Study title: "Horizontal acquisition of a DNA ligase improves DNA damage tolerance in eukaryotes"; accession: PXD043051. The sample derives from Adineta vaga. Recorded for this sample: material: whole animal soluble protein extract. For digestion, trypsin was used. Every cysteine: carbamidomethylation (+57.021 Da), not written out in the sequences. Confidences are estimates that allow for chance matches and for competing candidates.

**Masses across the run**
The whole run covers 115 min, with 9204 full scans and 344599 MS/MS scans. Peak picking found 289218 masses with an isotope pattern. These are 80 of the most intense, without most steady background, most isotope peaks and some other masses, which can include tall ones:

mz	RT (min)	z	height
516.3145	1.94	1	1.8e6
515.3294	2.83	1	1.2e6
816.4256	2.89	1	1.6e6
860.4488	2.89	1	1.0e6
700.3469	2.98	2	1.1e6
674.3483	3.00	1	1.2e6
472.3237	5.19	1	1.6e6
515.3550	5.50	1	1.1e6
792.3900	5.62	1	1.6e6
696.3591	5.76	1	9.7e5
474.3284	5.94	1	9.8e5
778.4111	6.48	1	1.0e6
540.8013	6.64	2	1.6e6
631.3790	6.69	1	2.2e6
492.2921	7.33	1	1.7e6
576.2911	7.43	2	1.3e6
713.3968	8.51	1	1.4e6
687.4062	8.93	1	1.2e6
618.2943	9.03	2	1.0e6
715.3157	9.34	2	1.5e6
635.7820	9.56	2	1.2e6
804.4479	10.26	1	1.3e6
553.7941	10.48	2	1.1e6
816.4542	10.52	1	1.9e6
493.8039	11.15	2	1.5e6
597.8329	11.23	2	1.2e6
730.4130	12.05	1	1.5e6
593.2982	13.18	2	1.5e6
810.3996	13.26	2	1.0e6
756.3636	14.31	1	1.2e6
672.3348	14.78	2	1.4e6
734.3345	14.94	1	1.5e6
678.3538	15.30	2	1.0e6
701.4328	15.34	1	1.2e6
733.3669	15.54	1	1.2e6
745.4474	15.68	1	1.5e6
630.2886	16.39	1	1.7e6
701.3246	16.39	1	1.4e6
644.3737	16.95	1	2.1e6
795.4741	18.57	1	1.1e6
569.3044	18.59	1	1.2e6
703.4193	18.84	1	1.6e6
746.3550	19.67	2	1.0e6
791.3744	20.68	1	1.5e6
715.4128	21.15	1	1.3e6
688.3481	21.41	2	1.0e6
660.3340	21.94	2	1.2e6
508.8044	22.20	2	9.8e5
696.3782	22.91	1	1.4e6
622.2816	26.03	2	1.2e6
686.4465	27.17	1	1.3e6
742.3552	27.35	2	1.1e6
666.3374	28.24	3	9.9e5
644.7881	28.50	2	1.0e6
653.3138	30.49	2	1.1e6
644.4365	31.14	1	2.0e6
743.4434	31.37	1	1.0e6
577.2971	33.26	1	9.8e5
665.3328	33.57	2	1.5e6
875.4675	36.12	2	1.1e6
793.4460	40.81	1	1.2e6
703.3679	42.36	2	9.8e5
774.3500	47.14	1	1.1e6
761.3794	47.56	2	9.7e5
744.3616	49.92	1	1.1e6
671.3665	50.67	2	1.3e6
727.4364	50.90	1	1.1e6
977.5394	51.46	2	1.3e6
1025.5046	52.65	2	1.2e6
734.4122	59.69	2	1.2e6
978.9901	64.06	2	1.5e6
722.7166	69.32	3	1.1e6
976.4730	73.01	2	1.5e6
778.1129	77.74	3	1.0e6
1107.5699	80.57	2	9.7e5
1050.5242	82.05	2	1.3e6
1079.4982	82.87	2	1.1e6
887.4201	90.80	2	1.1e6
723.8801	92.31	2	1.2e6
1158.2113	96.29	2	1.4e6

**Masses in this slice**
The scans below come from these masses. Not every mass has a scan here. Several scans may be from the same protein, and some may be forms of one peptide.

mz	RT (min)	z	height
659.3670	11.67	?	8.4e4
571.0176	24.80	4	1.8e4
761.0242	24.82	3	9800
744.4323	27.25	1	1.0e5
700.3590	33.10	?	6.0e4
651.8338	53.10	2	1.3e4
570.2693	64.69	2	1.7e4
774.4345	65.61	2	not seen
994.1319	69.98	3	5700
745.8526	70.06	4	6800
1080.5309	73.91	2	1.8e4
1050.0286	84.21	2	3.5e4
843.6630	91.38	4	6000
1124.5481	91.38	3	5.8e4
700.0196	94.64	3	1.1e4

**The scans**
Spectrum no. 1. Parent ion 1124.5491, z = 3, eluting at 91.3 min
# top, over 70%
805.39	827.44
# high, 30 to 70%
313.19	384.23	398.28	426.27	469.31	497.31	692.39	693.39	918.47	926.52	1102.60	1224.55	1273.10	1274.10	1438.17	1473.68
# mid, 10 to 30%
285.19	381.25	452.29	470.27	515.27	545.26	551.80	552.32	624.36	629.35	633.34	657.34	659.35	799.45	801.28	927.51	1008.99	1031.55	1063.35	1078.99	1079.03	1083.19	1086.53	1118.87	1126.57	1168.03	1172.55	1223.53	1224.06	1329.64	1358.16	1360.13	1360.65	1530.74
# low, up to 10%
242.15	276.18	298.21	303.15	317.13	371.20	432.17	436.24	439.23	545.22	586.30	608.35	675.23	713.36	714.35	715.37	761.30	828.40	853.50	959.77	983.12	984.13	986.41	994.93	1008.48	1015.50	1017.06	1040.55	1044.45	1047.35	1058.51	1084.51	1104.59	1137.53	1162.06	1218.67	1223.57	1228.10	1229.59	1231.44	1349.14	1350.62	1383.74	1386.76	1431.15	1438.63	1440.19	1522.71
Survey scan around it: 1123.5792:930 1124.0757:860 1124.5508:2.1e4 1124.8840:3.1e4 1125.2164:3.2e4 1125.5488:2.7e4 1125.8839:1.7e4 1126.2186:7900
Candidate: AGALLACGIVNCGVQNDCDPALALLGDYVSHK (99%)
Protein: 26S proteasome non-ATPase regulatory subunit 2 (EDS130_LOCUS25420, A0A814WBX1, Adineta ricciae)
Fragment assignments:
242.15: GAL internal
285.19: a4
298.21: ALL internal
313.19: b4
317.13: CGV internal
371.20: y3
384.23: GIVN internal
398.28: a5
426.27: b5
469.31: a6
470.27: y4
497.31: b6
551.80: y10^2
608.35: y11^2
633.34: y5
657.34: b7
692.39: y13^2
714.35: b8
799.45: a9
805.39: y7
827.44: b9
918.47: y8
926.52: b10
1008.48: y18^2
1008.99: y18^2 M+1
1031.55: y9
1040.55: b11
1086.53: y20^2
1102.60: y10
1118.87: parent-NH3^3
1223.57: y22^2
1273.10: y23^2
1329.64: y24^2
1349.14: y25-H2O^2
1358.16: y25^2
1438.17: y26^2
1473.68: y27^2

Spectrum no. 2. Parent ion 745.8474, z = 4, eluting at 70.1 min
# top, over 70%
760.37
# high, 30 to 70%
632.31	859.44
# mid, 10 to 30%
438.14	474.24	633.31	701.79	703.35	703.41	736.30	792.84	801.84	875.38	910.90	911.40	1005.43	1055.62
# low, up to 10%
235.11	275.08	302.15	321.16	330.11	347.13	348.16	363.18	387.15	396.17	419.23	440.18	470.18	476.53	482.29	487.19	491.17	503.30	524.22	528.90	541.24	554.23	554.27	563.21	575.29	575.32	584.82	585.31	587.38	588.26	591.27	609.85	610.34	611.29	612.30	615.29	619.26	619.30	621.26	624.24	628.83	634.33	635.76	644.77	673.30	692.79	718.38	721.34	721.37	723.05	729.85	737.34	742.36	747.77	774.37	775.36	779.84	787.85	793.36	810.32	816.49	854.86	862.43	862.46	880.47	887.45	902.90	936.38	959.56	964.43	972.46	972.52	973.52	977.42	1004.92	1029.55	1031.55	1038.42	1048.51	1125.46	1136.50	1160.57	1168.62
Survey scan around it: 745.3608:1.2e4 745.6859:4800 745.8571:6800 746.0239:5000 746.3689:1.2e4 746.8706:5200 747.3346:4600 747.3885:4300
Candidate: FSHDADHEVSYNSIFAMGIVGAGTNNAR (99%)
Protein: 26S proteasome non-ATPase regulatory subunit 2 (EDS130_LOCUS25420, A0A814WBX1, Adineta ricciae)
Fragment assignments:
235.11: b2
302.15: MGI internal
470.18: b8^2
474.24: y4
487.19: b4
554.23: b10-H2O^2
575.29: y5
615.29: y6-NH3
632.31: y6
635.76: b11-H2O^2
644.77: b11^2
692.79: b12-H2O^2
701.79: b12^2
703.35: y7
736.30: b13-H2O^2
742.36: y8-H2O
760.37: y8
792.84: b14-H2O^2
801.84: b14^2
810.32: b7
859.44: y9
875.38: b15^2
910.90: b16^2
911.40: b16^2 M+1
972.52: y10
1004.92: b18^2
1005.43: b18^2 M+1
1029.55: y11
1038.42: b9
1125.46: b10
1160.57: y12

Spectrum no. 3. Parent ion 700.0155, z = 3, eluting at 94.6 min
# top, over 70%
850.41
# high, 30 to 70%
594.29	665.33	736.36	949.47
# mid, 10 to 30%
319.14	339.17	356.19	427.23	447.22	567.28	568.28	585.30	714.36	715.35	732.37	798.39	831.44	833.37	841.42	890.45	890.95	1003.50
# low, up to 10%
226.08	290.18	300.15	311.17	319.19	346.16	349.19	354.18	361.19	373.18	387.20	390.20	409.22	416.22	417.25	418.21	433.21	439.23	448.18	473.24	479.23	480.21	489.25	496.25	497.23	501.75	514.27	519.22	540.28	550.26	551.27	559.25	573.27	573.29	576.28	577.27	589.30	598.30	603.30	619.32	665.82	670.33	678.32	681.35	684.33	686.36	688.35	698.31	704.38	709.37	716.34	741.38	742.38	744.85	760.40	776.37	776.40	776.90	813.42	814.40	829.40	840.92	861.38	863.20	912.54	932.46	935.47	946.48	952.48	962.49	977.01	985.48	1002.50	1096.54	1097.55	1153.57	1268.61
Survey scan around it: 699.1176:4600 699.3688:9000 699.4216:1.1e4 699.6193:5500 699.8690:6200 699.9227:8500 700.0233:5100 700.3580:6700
Candidate: QNLASAFVNGFVNAAFGQDK (99%)
Protein: 26S proteasome non-ATPase regulatory subunit 2 (EDS130_LOCUS25420, A0A814WBX1, Adineta ricciae)
Fragment assignments:
226.08: b2-NH3
319.14: NGF internal
339.17: b3-NH3
356.19: b3
361.19: FVN internal
373.18: y3-NH3
390.20: y3
409.22: b4-H2O
418.21: FVNG internal
427.23: b4
447.22: y4
448.18: FGQD internal
496.25: b5-H2O
497.23: b5-NH3
514.27: b5
567.28: b6-H2O
568.28: b6-NH3
576.28: y5-H2O
577.27: y5-NH3
585.30: b6
594.29: y5
619.32: y18^3
665.33: y6
704.38: a7
714.36: b7-H2O
715.35: b7-NH3
732.37: b7
736.36: y7
813.42: b8-H2O
814.40: b8-NH3
831.44: b8
833.37: y8-NH3
850.41: y8
932.46: y9-NH3
949.47: y9
985.48: y19^2
1002.50: b10
1096.54: y10
1153.57: y11

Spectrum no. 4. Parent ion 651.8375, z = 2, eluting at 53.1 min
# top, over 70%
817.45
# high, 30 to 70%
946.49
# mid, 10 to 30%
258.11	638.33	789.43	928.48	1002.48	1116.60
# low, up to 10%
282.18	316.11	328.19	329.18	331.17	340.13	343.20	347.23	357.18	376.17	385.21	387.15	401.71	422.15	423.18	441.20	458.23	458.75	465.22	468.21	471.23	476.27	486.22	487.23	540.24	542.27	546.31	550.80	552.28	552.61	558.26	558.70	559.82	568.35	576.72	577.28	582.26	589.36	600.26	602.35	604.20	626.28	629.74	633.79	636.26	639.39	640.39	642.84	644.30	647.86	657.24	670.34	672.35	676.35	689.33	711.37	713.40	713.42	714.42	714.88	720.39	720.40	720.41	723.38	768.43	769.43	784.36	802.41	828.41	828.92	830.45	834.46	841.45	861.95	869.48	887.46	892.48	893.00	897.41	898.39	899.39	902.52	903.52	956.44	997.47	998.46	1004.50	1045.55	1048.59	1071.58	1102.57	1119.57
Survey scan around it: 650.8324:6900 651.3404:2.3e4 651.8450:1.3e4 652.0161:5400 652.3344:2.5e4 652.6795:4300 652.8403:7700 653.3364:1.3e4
Candidate: GEAVEPMLESLK (99%)
Protein: 26S proteasome non-ATPase regulatory subunit 2 (EDS130_LOCUS25420, A0A814WBX1, Adineta ricciae)
Fragment assignments:
258.11: b3
329.18: a4
347.23: y3
357.18: b4
458.23: a5
468.21: b5-H2O
471.23: EPML internal
476.27: y4
486.22: b5
558.26: PMLES internal
589.36: y5
642.84: parent-H2O^2
720.40: y6
817.45: y7
928.48: y8-H2O
946.49: y8
956.44: b9
1045.55: y9
1116.60: y10

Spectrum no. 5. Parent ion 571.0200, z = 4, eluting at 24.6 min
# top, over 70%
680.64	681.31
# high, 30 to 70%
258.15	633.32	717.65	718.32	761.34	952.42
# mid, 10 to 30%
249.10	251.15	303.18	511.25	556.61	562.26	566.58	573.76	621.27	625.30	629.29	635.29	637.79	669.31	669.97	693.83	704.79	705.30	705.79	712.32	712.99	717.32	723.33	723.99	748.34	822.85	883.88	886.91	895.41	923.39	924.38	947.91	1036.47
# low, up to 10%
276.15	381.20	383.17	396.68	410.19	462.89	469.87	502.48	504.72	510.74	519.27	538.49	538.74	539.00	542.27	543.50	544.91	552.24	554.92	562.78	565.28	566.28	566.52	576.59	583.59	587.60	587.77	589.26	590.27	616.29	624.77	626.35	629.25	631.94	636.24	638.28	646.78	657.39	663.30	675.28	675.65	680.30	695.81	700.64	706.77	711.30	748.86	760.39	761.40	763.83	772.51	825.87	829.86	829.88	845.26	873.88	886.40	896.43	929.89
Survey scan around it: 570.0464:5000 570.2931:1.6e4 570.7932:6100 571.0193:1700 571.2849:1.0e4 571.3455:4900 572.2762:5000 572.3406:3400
Candidate: IQHMLHICSEHFDNKDEK (99%)
Protein: 26S proteasome non-ATPase regulatory subunit 2 (EDS130_LOCUS25420, A0A814WBX1, Adineta ricciae)
Fragment assignments:
258.15: y2-H2O
276.15: y2
462.89: b11^3
519.27: y4
566.52: parent-H2O^4
616.29: y5-NH3
624.77: y10^2
625.30: b10^2
633.32: y5
669.31: b16^3
680.64: y16^3
693.83: b11^2
704.79: y11^2
705.30: y11^2 M+1
712.32: b17^3
723.33: y17^3
748.34: y6
760.39: b6
761.34: y12^2
829.86: y13^2
886.40: y14^2
895.41: y7

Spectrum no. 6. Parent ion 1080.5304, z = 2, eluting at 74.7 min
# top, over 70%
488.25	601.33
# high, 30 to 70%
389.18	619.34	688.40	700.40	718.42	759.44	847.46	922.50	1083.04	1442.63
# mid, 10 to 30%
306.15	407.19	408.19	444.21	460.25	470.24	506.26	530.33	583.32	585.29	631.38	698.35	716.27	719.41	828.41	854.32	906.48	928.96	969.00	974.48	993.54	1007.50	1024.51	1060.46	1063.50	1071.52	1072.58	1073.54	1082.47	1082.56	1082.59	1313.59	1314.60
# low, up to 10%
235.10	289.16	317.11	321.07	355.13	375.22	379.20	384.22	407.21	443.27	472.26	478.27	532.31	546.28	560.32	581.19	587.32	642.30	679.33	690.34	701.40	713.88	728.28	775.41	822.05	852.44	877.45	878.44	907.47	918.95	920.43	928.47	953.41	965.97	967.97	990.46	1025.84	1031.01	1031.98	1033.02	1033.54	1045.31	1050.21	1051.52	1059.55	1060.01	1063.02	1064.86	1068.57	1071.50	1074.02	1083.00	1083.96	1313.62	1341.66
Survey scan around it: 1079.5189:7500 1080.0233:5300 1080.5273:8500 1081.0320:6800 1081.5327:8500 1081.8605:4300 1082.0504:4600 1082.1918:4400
Candidate: SFATVLVECCAYAGTGNVLK (99%)
Protein: 26S proteasome non-ATPase regulatory subunit 2 (EDS130_LOCUS25420, A0A814WBX1, Adineta ricciae)
Fragment assignments:
235.10: b2
306.15: b3
321.07: CC internal
384.22: GNVL internal
389.18: b4-H2O
407.19: b4
478.27: a5
488.25: b5-H2O
506.26: b5
530.33: y5
601.33: b6-H2O
619.34: b6
631.38: y6
688.40: y7
700.40: b7-H2O
718.42: b7
759.44: y8
847.46: b8
877.45: y16^2
918.95: y17-H2O^2
922.50: y9
993.54: y10
1007.50: b9
1071.52: parent-H2O^2
1313.59: y12
1314.60: y12 M+1
1442.63: y13

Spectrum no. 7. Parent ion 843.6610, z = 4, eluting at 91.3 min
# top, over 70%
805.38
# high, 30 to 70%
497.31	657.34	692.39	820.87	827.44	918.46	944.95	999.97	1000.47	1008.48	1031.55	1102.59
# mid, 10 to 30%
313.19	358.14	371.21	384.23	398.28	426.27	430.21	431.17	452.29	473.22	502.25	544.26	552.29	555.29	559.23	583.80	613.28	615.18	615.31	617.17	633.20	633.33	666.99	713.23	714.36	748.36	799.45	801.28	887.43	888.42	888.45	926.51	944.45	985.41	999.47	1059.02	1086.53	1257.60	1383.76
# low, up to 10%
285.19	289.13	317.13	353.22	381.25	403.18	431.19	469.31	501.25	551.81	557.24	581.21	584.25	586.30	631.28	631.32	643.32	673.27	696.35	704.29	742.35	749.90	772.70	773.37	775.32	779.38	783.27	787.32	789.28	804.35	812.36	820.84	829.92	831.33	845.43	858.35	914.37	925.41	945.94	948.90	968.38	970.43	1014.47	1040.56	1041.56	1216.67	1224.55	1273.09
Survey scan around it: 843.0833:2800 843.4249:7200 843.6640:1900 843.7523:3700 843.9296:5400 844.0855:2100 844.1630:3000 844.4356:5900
Same neutral mass as scan 1, in a different charge state and at about the same time. The peaks in common include scan 1's y7, y8, y9, y10, y13^2, y18^2, y20^2 and y23^2.
Candidate: AGALLACGIVNCGVQNDCDPALALLGDYVSHK (99%)
Protein: 26S proteasome non-ATPase regulatory subunit 2 (EDS130_LOCUS25420, A0A814WBX1, Adineta ricciae)
Fragment assignments:
285.19: a4
313.19: b4
353.22: PALA internal
358.14: QND internal
371.21: y3
384.23: GIVN internal
398.28: a5
426.27: b5
430.21: CGIV internal
431.17: VNCG internal
469.31: a6
497.31: b6
633.33: y5
657.34: b7
692.39: y13^2
696.35: b8-H2O
714.36: b8
748.36: y6
749.90: y14^2
799.45: a9
805.38: y7
827.44: b9
829.92: y15^2
887.43: y16^2
918.46: y8
926.51: b10
944.45: y17^2
999.47: y18-H2O^2
999.97: y18-NH3^2
1000.47: y18-NH3^2 M+1
1008.48: y18^2
1031.55: y9
1040.56: b11
1041.56: b11 M+1
1086.53: y20^2
1102.59: y10
1257.60: b13
1273.09: y23^2
1383.76: y13

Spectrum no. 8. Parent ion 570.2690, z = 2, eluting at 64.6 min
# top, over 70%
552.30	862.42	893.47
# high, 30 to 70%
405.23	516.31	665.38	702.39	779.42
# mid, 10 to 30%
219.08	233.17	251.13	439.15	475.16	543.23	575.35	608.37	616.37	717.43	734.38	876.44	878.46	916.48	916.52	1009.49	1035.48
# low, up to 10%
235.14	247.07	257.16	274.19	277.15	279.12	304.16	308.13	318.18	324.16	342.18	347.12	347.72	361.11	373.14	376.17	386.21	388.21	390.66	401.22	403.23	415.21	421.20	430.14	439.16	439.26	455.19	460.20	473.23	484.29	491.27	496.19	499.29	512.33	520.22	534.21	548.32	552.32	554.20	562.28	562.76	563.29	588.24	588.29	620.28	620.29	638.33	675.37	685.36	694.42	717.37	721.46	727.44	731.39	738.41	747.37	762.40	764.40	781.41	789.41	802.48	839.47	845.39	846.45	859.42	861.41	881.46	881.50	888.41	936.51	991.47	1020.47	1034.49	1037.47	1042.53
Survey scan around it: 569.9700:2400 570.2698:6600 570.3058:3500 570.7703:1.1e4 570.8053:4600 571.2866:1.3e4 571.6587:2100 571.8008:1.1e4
Candidate: DMNNLFMVR (99%)
Protein: 26S proteasome non-ATPase regulatory subunit 2 (EDS130_LOCUS25420, A0A814WBX1, Adineta ricciae)
Fragment assignments:
219.08: a2
247.07: b2
257.16: y2-NH3
274.19: y2
342.18: NNL internal
361.11: b3
405.23: y3
475.16: b4
491.27: LFMV internal
552.30: y4
588.24: b5
665.38: y5
762.40: y6-NH3
779.42: y6
876.44: y7-NH3
893.47: y7
Looks chimeric with: MFCWLVER [z=2] - b2 279.12, y2 304.16, y3 403.23, b3 439.15, y4 516.31, y5 702.39, y6 862.42, y7 1009.49

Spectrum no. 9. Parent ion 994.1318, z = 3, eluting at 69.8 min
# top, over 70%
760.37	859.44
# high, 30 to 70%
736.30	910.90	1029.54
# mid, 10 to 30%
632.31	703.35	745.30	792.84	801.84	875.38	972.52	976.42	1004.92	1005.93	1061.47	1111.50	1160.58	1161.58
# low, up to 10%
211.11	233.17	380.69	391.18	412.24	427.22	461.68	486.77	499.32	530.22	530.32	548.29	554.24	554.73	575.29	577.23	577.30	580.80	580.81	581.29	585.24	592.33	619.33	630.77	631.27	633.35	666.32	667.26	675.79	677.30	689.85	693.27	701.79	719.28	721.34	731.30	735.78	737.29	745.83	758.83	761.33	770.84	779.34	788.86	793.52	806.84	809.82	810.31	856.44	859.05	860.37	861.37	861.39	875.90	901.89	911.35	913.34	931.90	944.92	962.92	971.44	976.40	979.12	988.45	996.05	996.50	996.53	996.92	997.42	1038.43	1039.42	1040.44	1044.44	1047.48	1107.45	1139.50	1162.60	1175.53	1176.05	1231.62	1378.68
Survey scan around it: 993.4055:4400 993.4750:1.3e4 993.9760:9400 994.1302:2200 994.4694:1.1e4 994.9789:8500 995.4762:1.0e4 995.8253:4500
Same neutral mass as scan 2, at another charge and at about the same time. Recurring here: scan 2's y5, y6, y7, y8, y9, y10, y11 and y12.
Candidate: FSHDADHEVSYNSIFAMGIVGAGTNNAR (99%)
Protein: 26S proteasome non-ATPase regulatory subunit 2 (EDS130_LOCUS25420, A0A814WBX1, Adineta ricciae)
Fragment assignments:
380.69: y8^2
486.77: y10^2
554.24: b10-H2O^2
575.29: y5
580.80: y12^2
632.31: y6
689.85: y14^2
693.27: b12-NH3^2
701.79: b12^2
703.35: y7
736.30: b13-H2O^2
745.30: b13^2
760.37: y8
792.84: b14-H2O^2
801.84: b14^2
810.31: b7
859.44: y9
875.38: b15^2
901.89: b16-H2O^2
910.90: b16^2
972.52: y10
976.42: b17^2
988.45: parent-NH3^3
1004.92: b18^2
1029.54: y11
1038.43: b9
1061.47: b19^2
1107.45: b10-H2O
1139.50: b21^2
1160.58: y12
1231.62: y13
1378.68: y14

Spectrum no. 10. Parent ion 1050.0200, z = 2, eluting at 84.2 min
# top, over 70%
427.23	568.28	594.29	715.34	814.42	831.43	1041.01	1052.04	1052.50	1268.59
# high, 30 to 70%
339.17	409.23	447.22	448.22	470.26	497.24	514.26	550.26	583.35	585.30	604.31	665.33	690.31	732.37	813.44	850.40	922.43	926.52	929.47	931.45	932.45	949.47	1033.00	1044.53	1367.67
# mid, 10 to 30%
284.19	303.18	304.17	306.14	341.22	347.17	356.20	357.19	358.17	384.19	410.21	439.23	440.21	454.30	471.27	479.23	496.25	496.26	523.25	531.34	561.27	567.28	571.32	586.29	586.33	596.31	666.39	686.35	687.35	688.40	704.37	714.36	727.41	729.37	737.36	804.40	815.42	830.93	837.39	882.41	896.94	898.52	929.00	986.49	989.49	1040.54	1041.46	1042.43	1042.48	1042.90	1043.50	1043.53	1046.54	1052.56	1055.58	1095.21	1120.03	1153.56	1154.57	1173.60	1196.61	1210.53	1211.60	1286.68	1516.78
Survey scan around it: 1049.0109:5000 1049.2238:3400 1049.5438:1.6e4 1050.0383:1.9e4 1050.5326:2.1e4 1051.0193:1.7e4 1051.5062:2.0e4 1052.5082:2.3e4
Relative to scan 3, the neutral mass is about 1.00 Da heavier. Recurring here: that scan's b7, b8, y4, y5, y6, y8, y9 and y11.
Candidate: QNLASAFVN(+0.98)GFVNAAFGQDK (99%)
Protein: 26S proteasome non-ATPase regulatory subunit 2 (EDS130_LOCUS25420, A0A814WBX1, Adineta ricciae)
Fragment assignments:
306.14: SAF internal
339.17: b3-NH3
356.20: b3
409.23: b4-H2O
410.21: b4-NH3
427.23: b4
447.22: y4
496.25: b5-H2O
497.24: b5-NH3
514.26: b5
567.28: b6-H2O
568.28: b6-NH3
585.30: b6
594.29: y5
665.33: y6
704.37: a7
714.36: b7-H2O
715.34: b7-NH3
732.37: b7
814.42: b8-NH3
831.43: b8
850.40: y8
931.45: y9-H2O
932.45: y9-NH3
949.47: y9
1041.01: parent-H2O^2
1153.56: y11
1154.57: y11 M+1
1268.59: y12
1367.67: y13

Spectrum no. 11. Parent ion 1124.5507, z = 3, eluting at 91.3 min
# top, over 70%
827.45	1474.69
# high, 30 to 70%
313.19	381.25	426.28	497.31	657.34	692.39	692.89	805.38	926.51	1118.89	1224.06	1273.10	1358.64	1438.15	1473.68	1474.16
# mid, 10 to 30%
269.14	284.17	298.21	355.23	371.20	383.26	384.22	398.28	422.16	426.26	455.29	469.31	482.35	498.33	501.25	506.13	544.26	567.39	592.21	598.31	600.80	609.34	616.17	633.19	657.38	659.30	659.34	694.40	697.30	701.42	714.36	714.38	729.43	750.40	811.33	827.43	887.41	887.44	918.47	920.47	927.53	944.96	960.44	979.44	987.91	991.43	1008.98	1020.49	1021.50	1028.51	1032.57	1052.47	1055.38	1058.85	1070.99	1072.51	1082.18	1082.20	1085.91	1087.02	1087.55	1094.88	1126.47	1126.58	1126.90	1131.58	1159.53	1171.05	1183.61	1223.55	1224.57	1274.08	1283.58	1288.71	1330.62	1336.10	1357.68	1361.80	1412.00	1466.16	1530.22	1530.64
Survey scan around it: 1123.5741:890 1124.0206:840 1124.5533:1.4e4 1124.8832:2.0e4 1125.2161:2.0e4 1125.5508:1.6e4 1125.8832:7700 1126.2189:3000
Same precursor as scan 1 and at about the same time. The peaks in common include scan 1's y3, y7, y8, y13^2, y22^2, y23^2, y26^2 and y27^2.
Candidate: AGALLACGIVNCGVQNDCDPALALLGDYVSHK (90%)
Protein: 26S proteasome non-ATPase regulatory subunit 2 (EDS130_LOCUS25420, A0A814WBX1, Adineta ricciae)
Fragment assignments:
284.17: y2
298.21: ALL internal
313.19: b4
371.20: y3
384.22: GIVN internal
426.28: b5
469.31: a6
497.31: b6
657.34: b7
692.39: y13^2
692.89: y13^2 M+1
714.36: b8
805.38: y7
827.45: b9
887.44: y16^2
918.47: y8
926.51: b10
1118.89: parent-NH3^3
1223.55: y22^2
1224.06: y22^2 M+1
1273.10: y23^2
1438.15: y26^2
1473.68: y27^2
1530.22: y28^2

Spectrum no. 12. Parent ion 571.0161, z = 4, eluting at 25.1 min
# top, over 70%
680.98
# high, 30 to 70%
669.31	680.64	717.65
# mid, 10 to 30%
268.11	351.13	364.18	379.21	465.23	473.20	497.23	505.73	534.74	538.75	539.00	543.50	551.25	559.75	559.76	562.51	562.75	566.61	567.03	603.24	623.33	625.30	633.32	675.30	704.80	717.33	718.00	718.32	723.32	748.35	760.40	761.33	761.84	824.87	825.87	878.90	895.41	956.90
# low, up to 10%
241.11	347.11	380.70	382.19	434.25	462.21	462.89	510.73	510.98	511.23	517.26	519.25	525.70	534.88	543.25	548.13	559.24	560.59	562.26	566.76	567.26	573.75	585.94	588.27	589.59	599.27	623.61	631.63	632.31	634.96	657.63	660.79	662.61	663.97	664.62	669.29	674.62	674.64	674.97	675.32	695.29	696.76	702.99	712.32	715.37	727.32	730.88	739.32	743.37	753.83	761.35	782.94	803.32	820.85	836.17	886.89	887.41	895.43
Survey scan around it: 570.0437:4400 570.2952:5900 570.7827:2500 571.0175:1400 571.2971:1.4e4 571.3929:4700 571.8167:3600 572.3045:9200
The same precursor as scan 5. Recurring here: scan 5's b17^3, y5, y6, y7, y11^2, y12^2, y16^3 and y17^3.
Candidate: IQHMLHICSEHFDNKDEK (99%)
Protein: 26S proteasome non-ATPase regulatory subunit 2 (EDS130_LOCUS25420, A0A814WBX1, Adineta ricciae)
Fragment assignments:
379.21: b3
380.70: b6^2
382.19: HML internal
462.89: b11^3
473.20: DNKD internal
517.26: b8^2
519.25: HMLH internal
566.76: parent-NH3^4
588.27: b14^3
623.33: b5
625.30: b10^2
633.32: y5
634.96: y15^3
669.31: b16^3
680.64: y16^3
680.98: y16^3 M+1
704.80: y11^2
712.32: b17^3
723.32: y17^3
743.37: b6-NH3
748.35: y6
760.40: b6
761.33: y12^2
820.85: y13-H2O^2
824.87: b13^2
895.41: y7

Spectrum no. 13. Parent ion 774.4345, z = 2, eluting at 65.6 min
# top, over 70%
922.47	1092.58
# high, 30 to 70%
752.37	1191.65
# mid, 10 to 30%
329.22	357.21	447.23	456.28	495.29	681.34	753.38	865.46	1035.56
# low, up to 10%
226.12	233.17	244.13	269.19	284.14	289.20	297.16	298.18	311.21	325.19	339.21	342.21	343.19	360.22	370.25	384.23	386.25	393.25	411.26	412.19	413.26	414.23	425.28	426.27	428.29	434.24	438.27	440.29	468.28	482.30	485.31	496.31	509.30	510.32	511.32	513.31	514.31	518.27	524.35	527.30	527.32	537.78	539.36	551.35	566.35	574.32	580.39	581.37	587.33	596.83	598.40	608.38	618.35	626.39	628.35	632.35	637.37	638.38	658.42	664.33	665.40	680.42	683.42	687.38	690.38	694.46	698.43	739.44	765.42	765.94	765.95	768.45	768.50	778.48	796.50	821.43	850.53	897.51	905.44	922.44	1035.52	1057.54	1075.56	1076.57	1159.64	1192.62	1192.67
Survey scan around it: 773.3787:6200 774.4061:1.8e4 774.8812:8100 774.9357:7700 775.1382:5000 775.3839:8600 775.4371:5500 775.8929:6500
Candidate: VGSIVGLGLAYAGTNR (99%)
Protein: 26S proteasome non-ATPase regulatory subunit 2 (EDS130_LOCUS25420, A0A814WBX1, Adineta ricciae)
Fragment assignments:
226.12: b3-H2O
244.13: b3
329.22: a4
339.21: b4-H2O
357.21: b4
438.27: b5-H2O
447.23: y4
456.28: b5
485.31: a6
495.29: b6-H2O
513.31: b6
518.27: y5
537.78: y11-H2O^2
587.33: y12-H2O^2
598.40: a7
608.38: b7-H2O
626.39: b7
665.40: b8-H2O
681.34: y6
683.42: b8
687.38: y14-H2O^2
752.37: y7
765.42: parent-H2O^2
768.50: a9
778.48: b9-H2O
796.50: b9
865.46: y8
905.44: y9-NH3
922.47: y9
1035.56: y10
1075.56: y11-NH3
1076.57: y11-NH3 M+1
1092.58: y11
1191.65: y12

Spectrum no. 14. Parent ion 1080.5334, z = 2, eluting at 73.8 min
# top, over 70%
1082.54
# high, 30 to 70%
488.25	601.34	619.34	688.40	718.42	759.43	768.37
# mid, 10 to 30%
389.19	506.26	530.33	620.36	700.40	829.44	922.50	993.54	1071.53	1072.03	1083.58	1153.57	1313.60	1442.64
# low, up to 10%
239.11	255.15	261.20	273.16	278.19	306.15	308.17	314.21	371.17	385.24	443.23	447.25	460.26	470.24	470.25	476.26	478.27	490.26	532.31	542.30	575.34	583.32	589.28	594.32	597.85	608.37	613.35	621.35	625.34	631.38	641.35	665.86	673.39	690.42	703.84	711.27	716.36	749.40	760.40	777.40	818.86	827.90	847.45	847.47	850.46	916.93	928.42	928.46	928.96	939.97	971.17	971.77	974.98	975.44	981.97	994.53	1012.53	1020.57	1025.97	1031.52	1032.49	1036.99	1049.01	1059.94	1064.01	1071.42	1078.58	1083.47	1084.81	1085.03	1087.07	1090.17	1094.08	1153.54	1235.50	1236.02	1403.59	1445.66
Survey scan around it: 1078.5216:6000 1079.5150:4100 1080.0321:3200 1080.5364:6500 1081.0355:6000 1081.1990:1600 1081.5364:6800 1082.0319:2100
Same precursor as scan 6. The peaks in common include that scan's y5, y6, y7, y8, y9, y10, y12 and y13.
Candidate: SFATVLVECCAYAGTGNVLK (99%)
Protein: 26S proteasome non-ATPase regulatory subunit 2 (EDS130_LOCUS25420, A0A814WBX1, Adineta ricciae)
Fragment assignments:
314.21: TVL internal
385.24: ATVL internal
389.19: b4-H2O
478.27: a5
488.25: b5-H2O
506.26: b5
530.33: y5
601.34: b6-H2O
619.34: b6
631.38: y6
688.40: y7
700.40: b7-H2O
718.42: b7
759.43: y8
827.90: y15^2
829.44: b8-H2O
847.45: b8
922.50: y9
993.54: y10
1036.99: y19^2
1071.53: parent-H2O^2
1072.03: parent-NH3^2
1153.57: y11
1313.60: y12
1442.64: y13

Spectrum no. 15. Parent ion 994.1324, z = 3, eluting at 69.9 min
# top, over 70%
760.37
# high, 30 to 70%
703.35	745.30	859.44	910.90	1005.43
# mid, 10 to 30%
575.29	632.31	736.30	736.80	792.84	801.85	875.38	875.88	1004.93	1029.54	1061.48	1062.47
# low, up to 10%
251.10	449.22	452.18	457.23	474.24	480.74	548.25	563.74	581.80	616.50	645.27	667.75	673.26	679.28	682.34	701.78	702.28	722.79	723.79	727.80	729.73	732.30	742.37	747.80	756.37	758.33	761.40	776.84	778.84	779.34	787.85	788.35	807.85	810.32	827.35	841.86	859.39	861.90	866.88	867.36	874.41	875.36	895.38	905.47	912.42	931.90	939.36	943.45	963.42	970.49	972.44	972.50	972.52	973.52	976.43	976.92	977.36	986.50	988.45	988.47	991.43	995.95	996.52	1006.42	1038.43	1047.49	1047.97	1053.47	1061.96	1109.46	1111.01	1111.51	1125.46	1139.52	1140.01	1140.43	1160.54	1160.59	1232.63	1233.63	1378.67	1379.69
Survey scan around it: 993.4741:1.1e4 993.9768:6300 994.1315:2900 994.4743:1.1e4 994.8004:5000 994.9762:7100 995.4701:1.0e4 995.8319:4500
The same precursor as scan 9 and at about the same time. Shared peaks include that scan's y6, y7, y8, y9, y10, y11, y12 and y14.
Candidate: FSHDADHEVSYNSIFAMGIVGAGTNNAR (99%)
Protein: 26S proteasome non-ATPase regulatory subunit 2 (EDS130_LOCUS25420, A0A814WBX1, Adineta ricciae)
Fragment assignments:
251.10: SY internal
452.18: SYNS internal
474.24: y4
575.29: y5
632.31: y6
645.27: a6
673.26: b6
701.78: b12^2
702.28: b12^2 M+1
703.35: y7
736.30: b13-H2O^2
736.80: b13-NH3^2
742.37: y8-H2O
745.30: b13^2
760.37: y8
792.84: b14-H2O^2
801.85: b14^2
810.32: b7
859.44: y9
866.88: b15-NH3^2
875.38: b15^2
875.88: b15^2 M+1
910.90: b16^2
939.36: b8
972.52: y10
976.43: b17^2
988.45: parent-NH3^3
1004.93: b18^2
1005.43: b18^2 M+1
1029.54: y11
1038.43: b9
1061.48: b19^2
1111.01: b20^2
1111.51: b20^2 M+1
1125.46: b10
1139.52: b21^2
1160.59: y12
1378.67: y14

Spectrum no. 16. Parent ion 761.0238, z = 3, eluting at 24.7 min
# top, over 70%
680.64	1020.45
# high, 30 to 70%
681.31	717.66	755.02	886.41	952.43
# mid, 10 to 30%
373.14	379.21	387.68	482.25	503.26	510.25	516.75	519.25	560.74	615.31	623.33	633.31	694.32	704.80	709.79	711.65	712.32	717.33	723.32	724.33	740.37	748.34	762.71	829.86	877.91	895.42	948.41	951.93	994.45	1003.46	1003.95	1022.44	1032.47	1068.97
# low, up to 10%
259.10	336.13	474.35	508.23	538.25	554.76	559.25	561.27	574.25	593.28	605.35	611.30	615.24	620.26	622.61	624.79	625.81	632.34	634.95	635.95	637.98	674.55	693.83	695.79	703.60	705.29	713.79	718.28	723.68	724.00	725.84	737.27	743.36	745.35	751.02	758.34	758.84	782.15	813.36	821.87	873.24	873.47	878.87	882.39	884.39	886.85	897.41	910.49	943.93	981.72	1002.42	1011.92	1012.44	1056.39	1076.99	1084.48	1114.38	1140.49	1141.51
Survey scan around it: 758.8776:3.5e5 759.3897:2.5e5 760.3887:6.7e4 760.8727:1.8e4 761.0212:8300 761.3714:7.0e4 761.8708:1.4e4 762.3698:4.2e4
The same neutral mass as scan 5, at another charge and at about the same time. Shared peaks include scan 5's y5, y6, y7, y10^2, y11^2, y13^2, y14^2 and y16^3.
Candidate: IQHMLHICSEHFDNKDEK (99%)
Protein: 26S proteasome non-ATPase regulatory subunit 2 (EDS130_LOCUS25420, A0A814WBX1, Adineta ricciae)
Fragment assignments:
379.21: b3
508.23: y8-NH3^2
510.25: b4
516.75: y8^2
519.25: HMLH internal
615.31: y5-H2O
623.33: b5
624.79: y10^2
633.31: y5
634.95: y15^3
680.64: y16^3
693.83: b11^2
695.79: y11-H2O^2
704.80: y11^2
743.36: b6-NH3
748.34: y6
755.02: parent-H2O^3
758.84: b12-NH3^2
829.86: y13^2
873.47: b7
877.91: y14-NH3^2
886.41: y14^2
895.42: y7
951.93: y15^2
952.43: y15^2 M+1
994.45: b16-H2O^2
1003.46: b16^2
1020.45: y16^2
1032.47: y8
1084.48: y17^2

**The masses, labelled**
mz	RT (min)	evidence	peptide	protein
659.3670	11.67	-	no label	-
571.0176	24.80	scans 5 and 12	IQHMLHICSEHFDNKDEK	26S proteasome non-ATPase regulatory subunit 2 (A0A814WBX1)
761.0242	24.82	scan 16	IQHMLHICSEHFDNKDEK	26S proteasome non-ATPase regulatory subunit 2 (A0A814WBX1)
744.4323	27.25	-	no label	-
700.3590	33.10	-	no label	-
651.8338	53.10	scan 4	GEAVEPMLESLK	26S proteasome non-ATPase regulatory subunit 2 (A0A814WBX1)
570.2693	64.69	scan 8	DMNNLFMVR	26S proteasome non-ATPase regulatory subunit 2 (A0A814WBX1)
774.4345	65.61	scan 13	VGSIVGLGLAYAGTNR	26S proteasome non-ATPase regulatory subunit 2 (A0A814WBX1)
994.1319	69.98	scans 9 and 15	FSHDADHEVSYNSIFAMGIVGAGTNNAR	26S proteasome non-ATPase regulatory subunit 2 (A0A814WBX1)
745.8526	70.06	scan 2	FSHDADHEVSYNSIFAMGIVGAGTNNAR	26S proteasome non-ATPase regulatory subunit 2 (A0A814WBX1)
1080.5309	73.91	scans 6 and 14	SFATVLVECCAYAGTGNVLK	26S proteasome non-ATPase regulatory subunit 2 (A0A814WBX1)
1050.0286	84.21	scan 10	QNLASAFVN(+0.98)GFVNAAFGQDK	26S proteasome non-ATPase regulatory subunit 2 (A0A814WBX1)
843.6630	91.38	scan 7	AGALLACGIVNCGVQNDCDPALALLGDYVSHK	26S proteasome non-ATPase regulatory subunit 2 (A0A814WBX1)
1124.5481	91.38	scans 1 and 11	AGALLACGIVNCGVQNDCDPALALLGDYVSHK	26S proteasome non-ATPase regulatory subunit 2 (A0A814WBX1)
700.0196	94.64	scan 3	QNLASAFVNGFVNAAFGQDK	26S proteasome non-ATPase regulatory subunit 2 (A0A814WBX1)

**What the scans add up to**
- Scans 1, 2, 3, 4, 5, 6, 7, 8, 9, 10, 11, 12, 13, 14, 15 and 16: 8 peptides of 26S proteasome non-ATPase regulatory subunit 2 (EDS130_LOCUS25420, A0A814WBX1, Adineta ricciae). These scans cover residues 355-374, 426-457, 463-478, 554-565, 573-610, 702-729 and 744-752 of its 897 residues.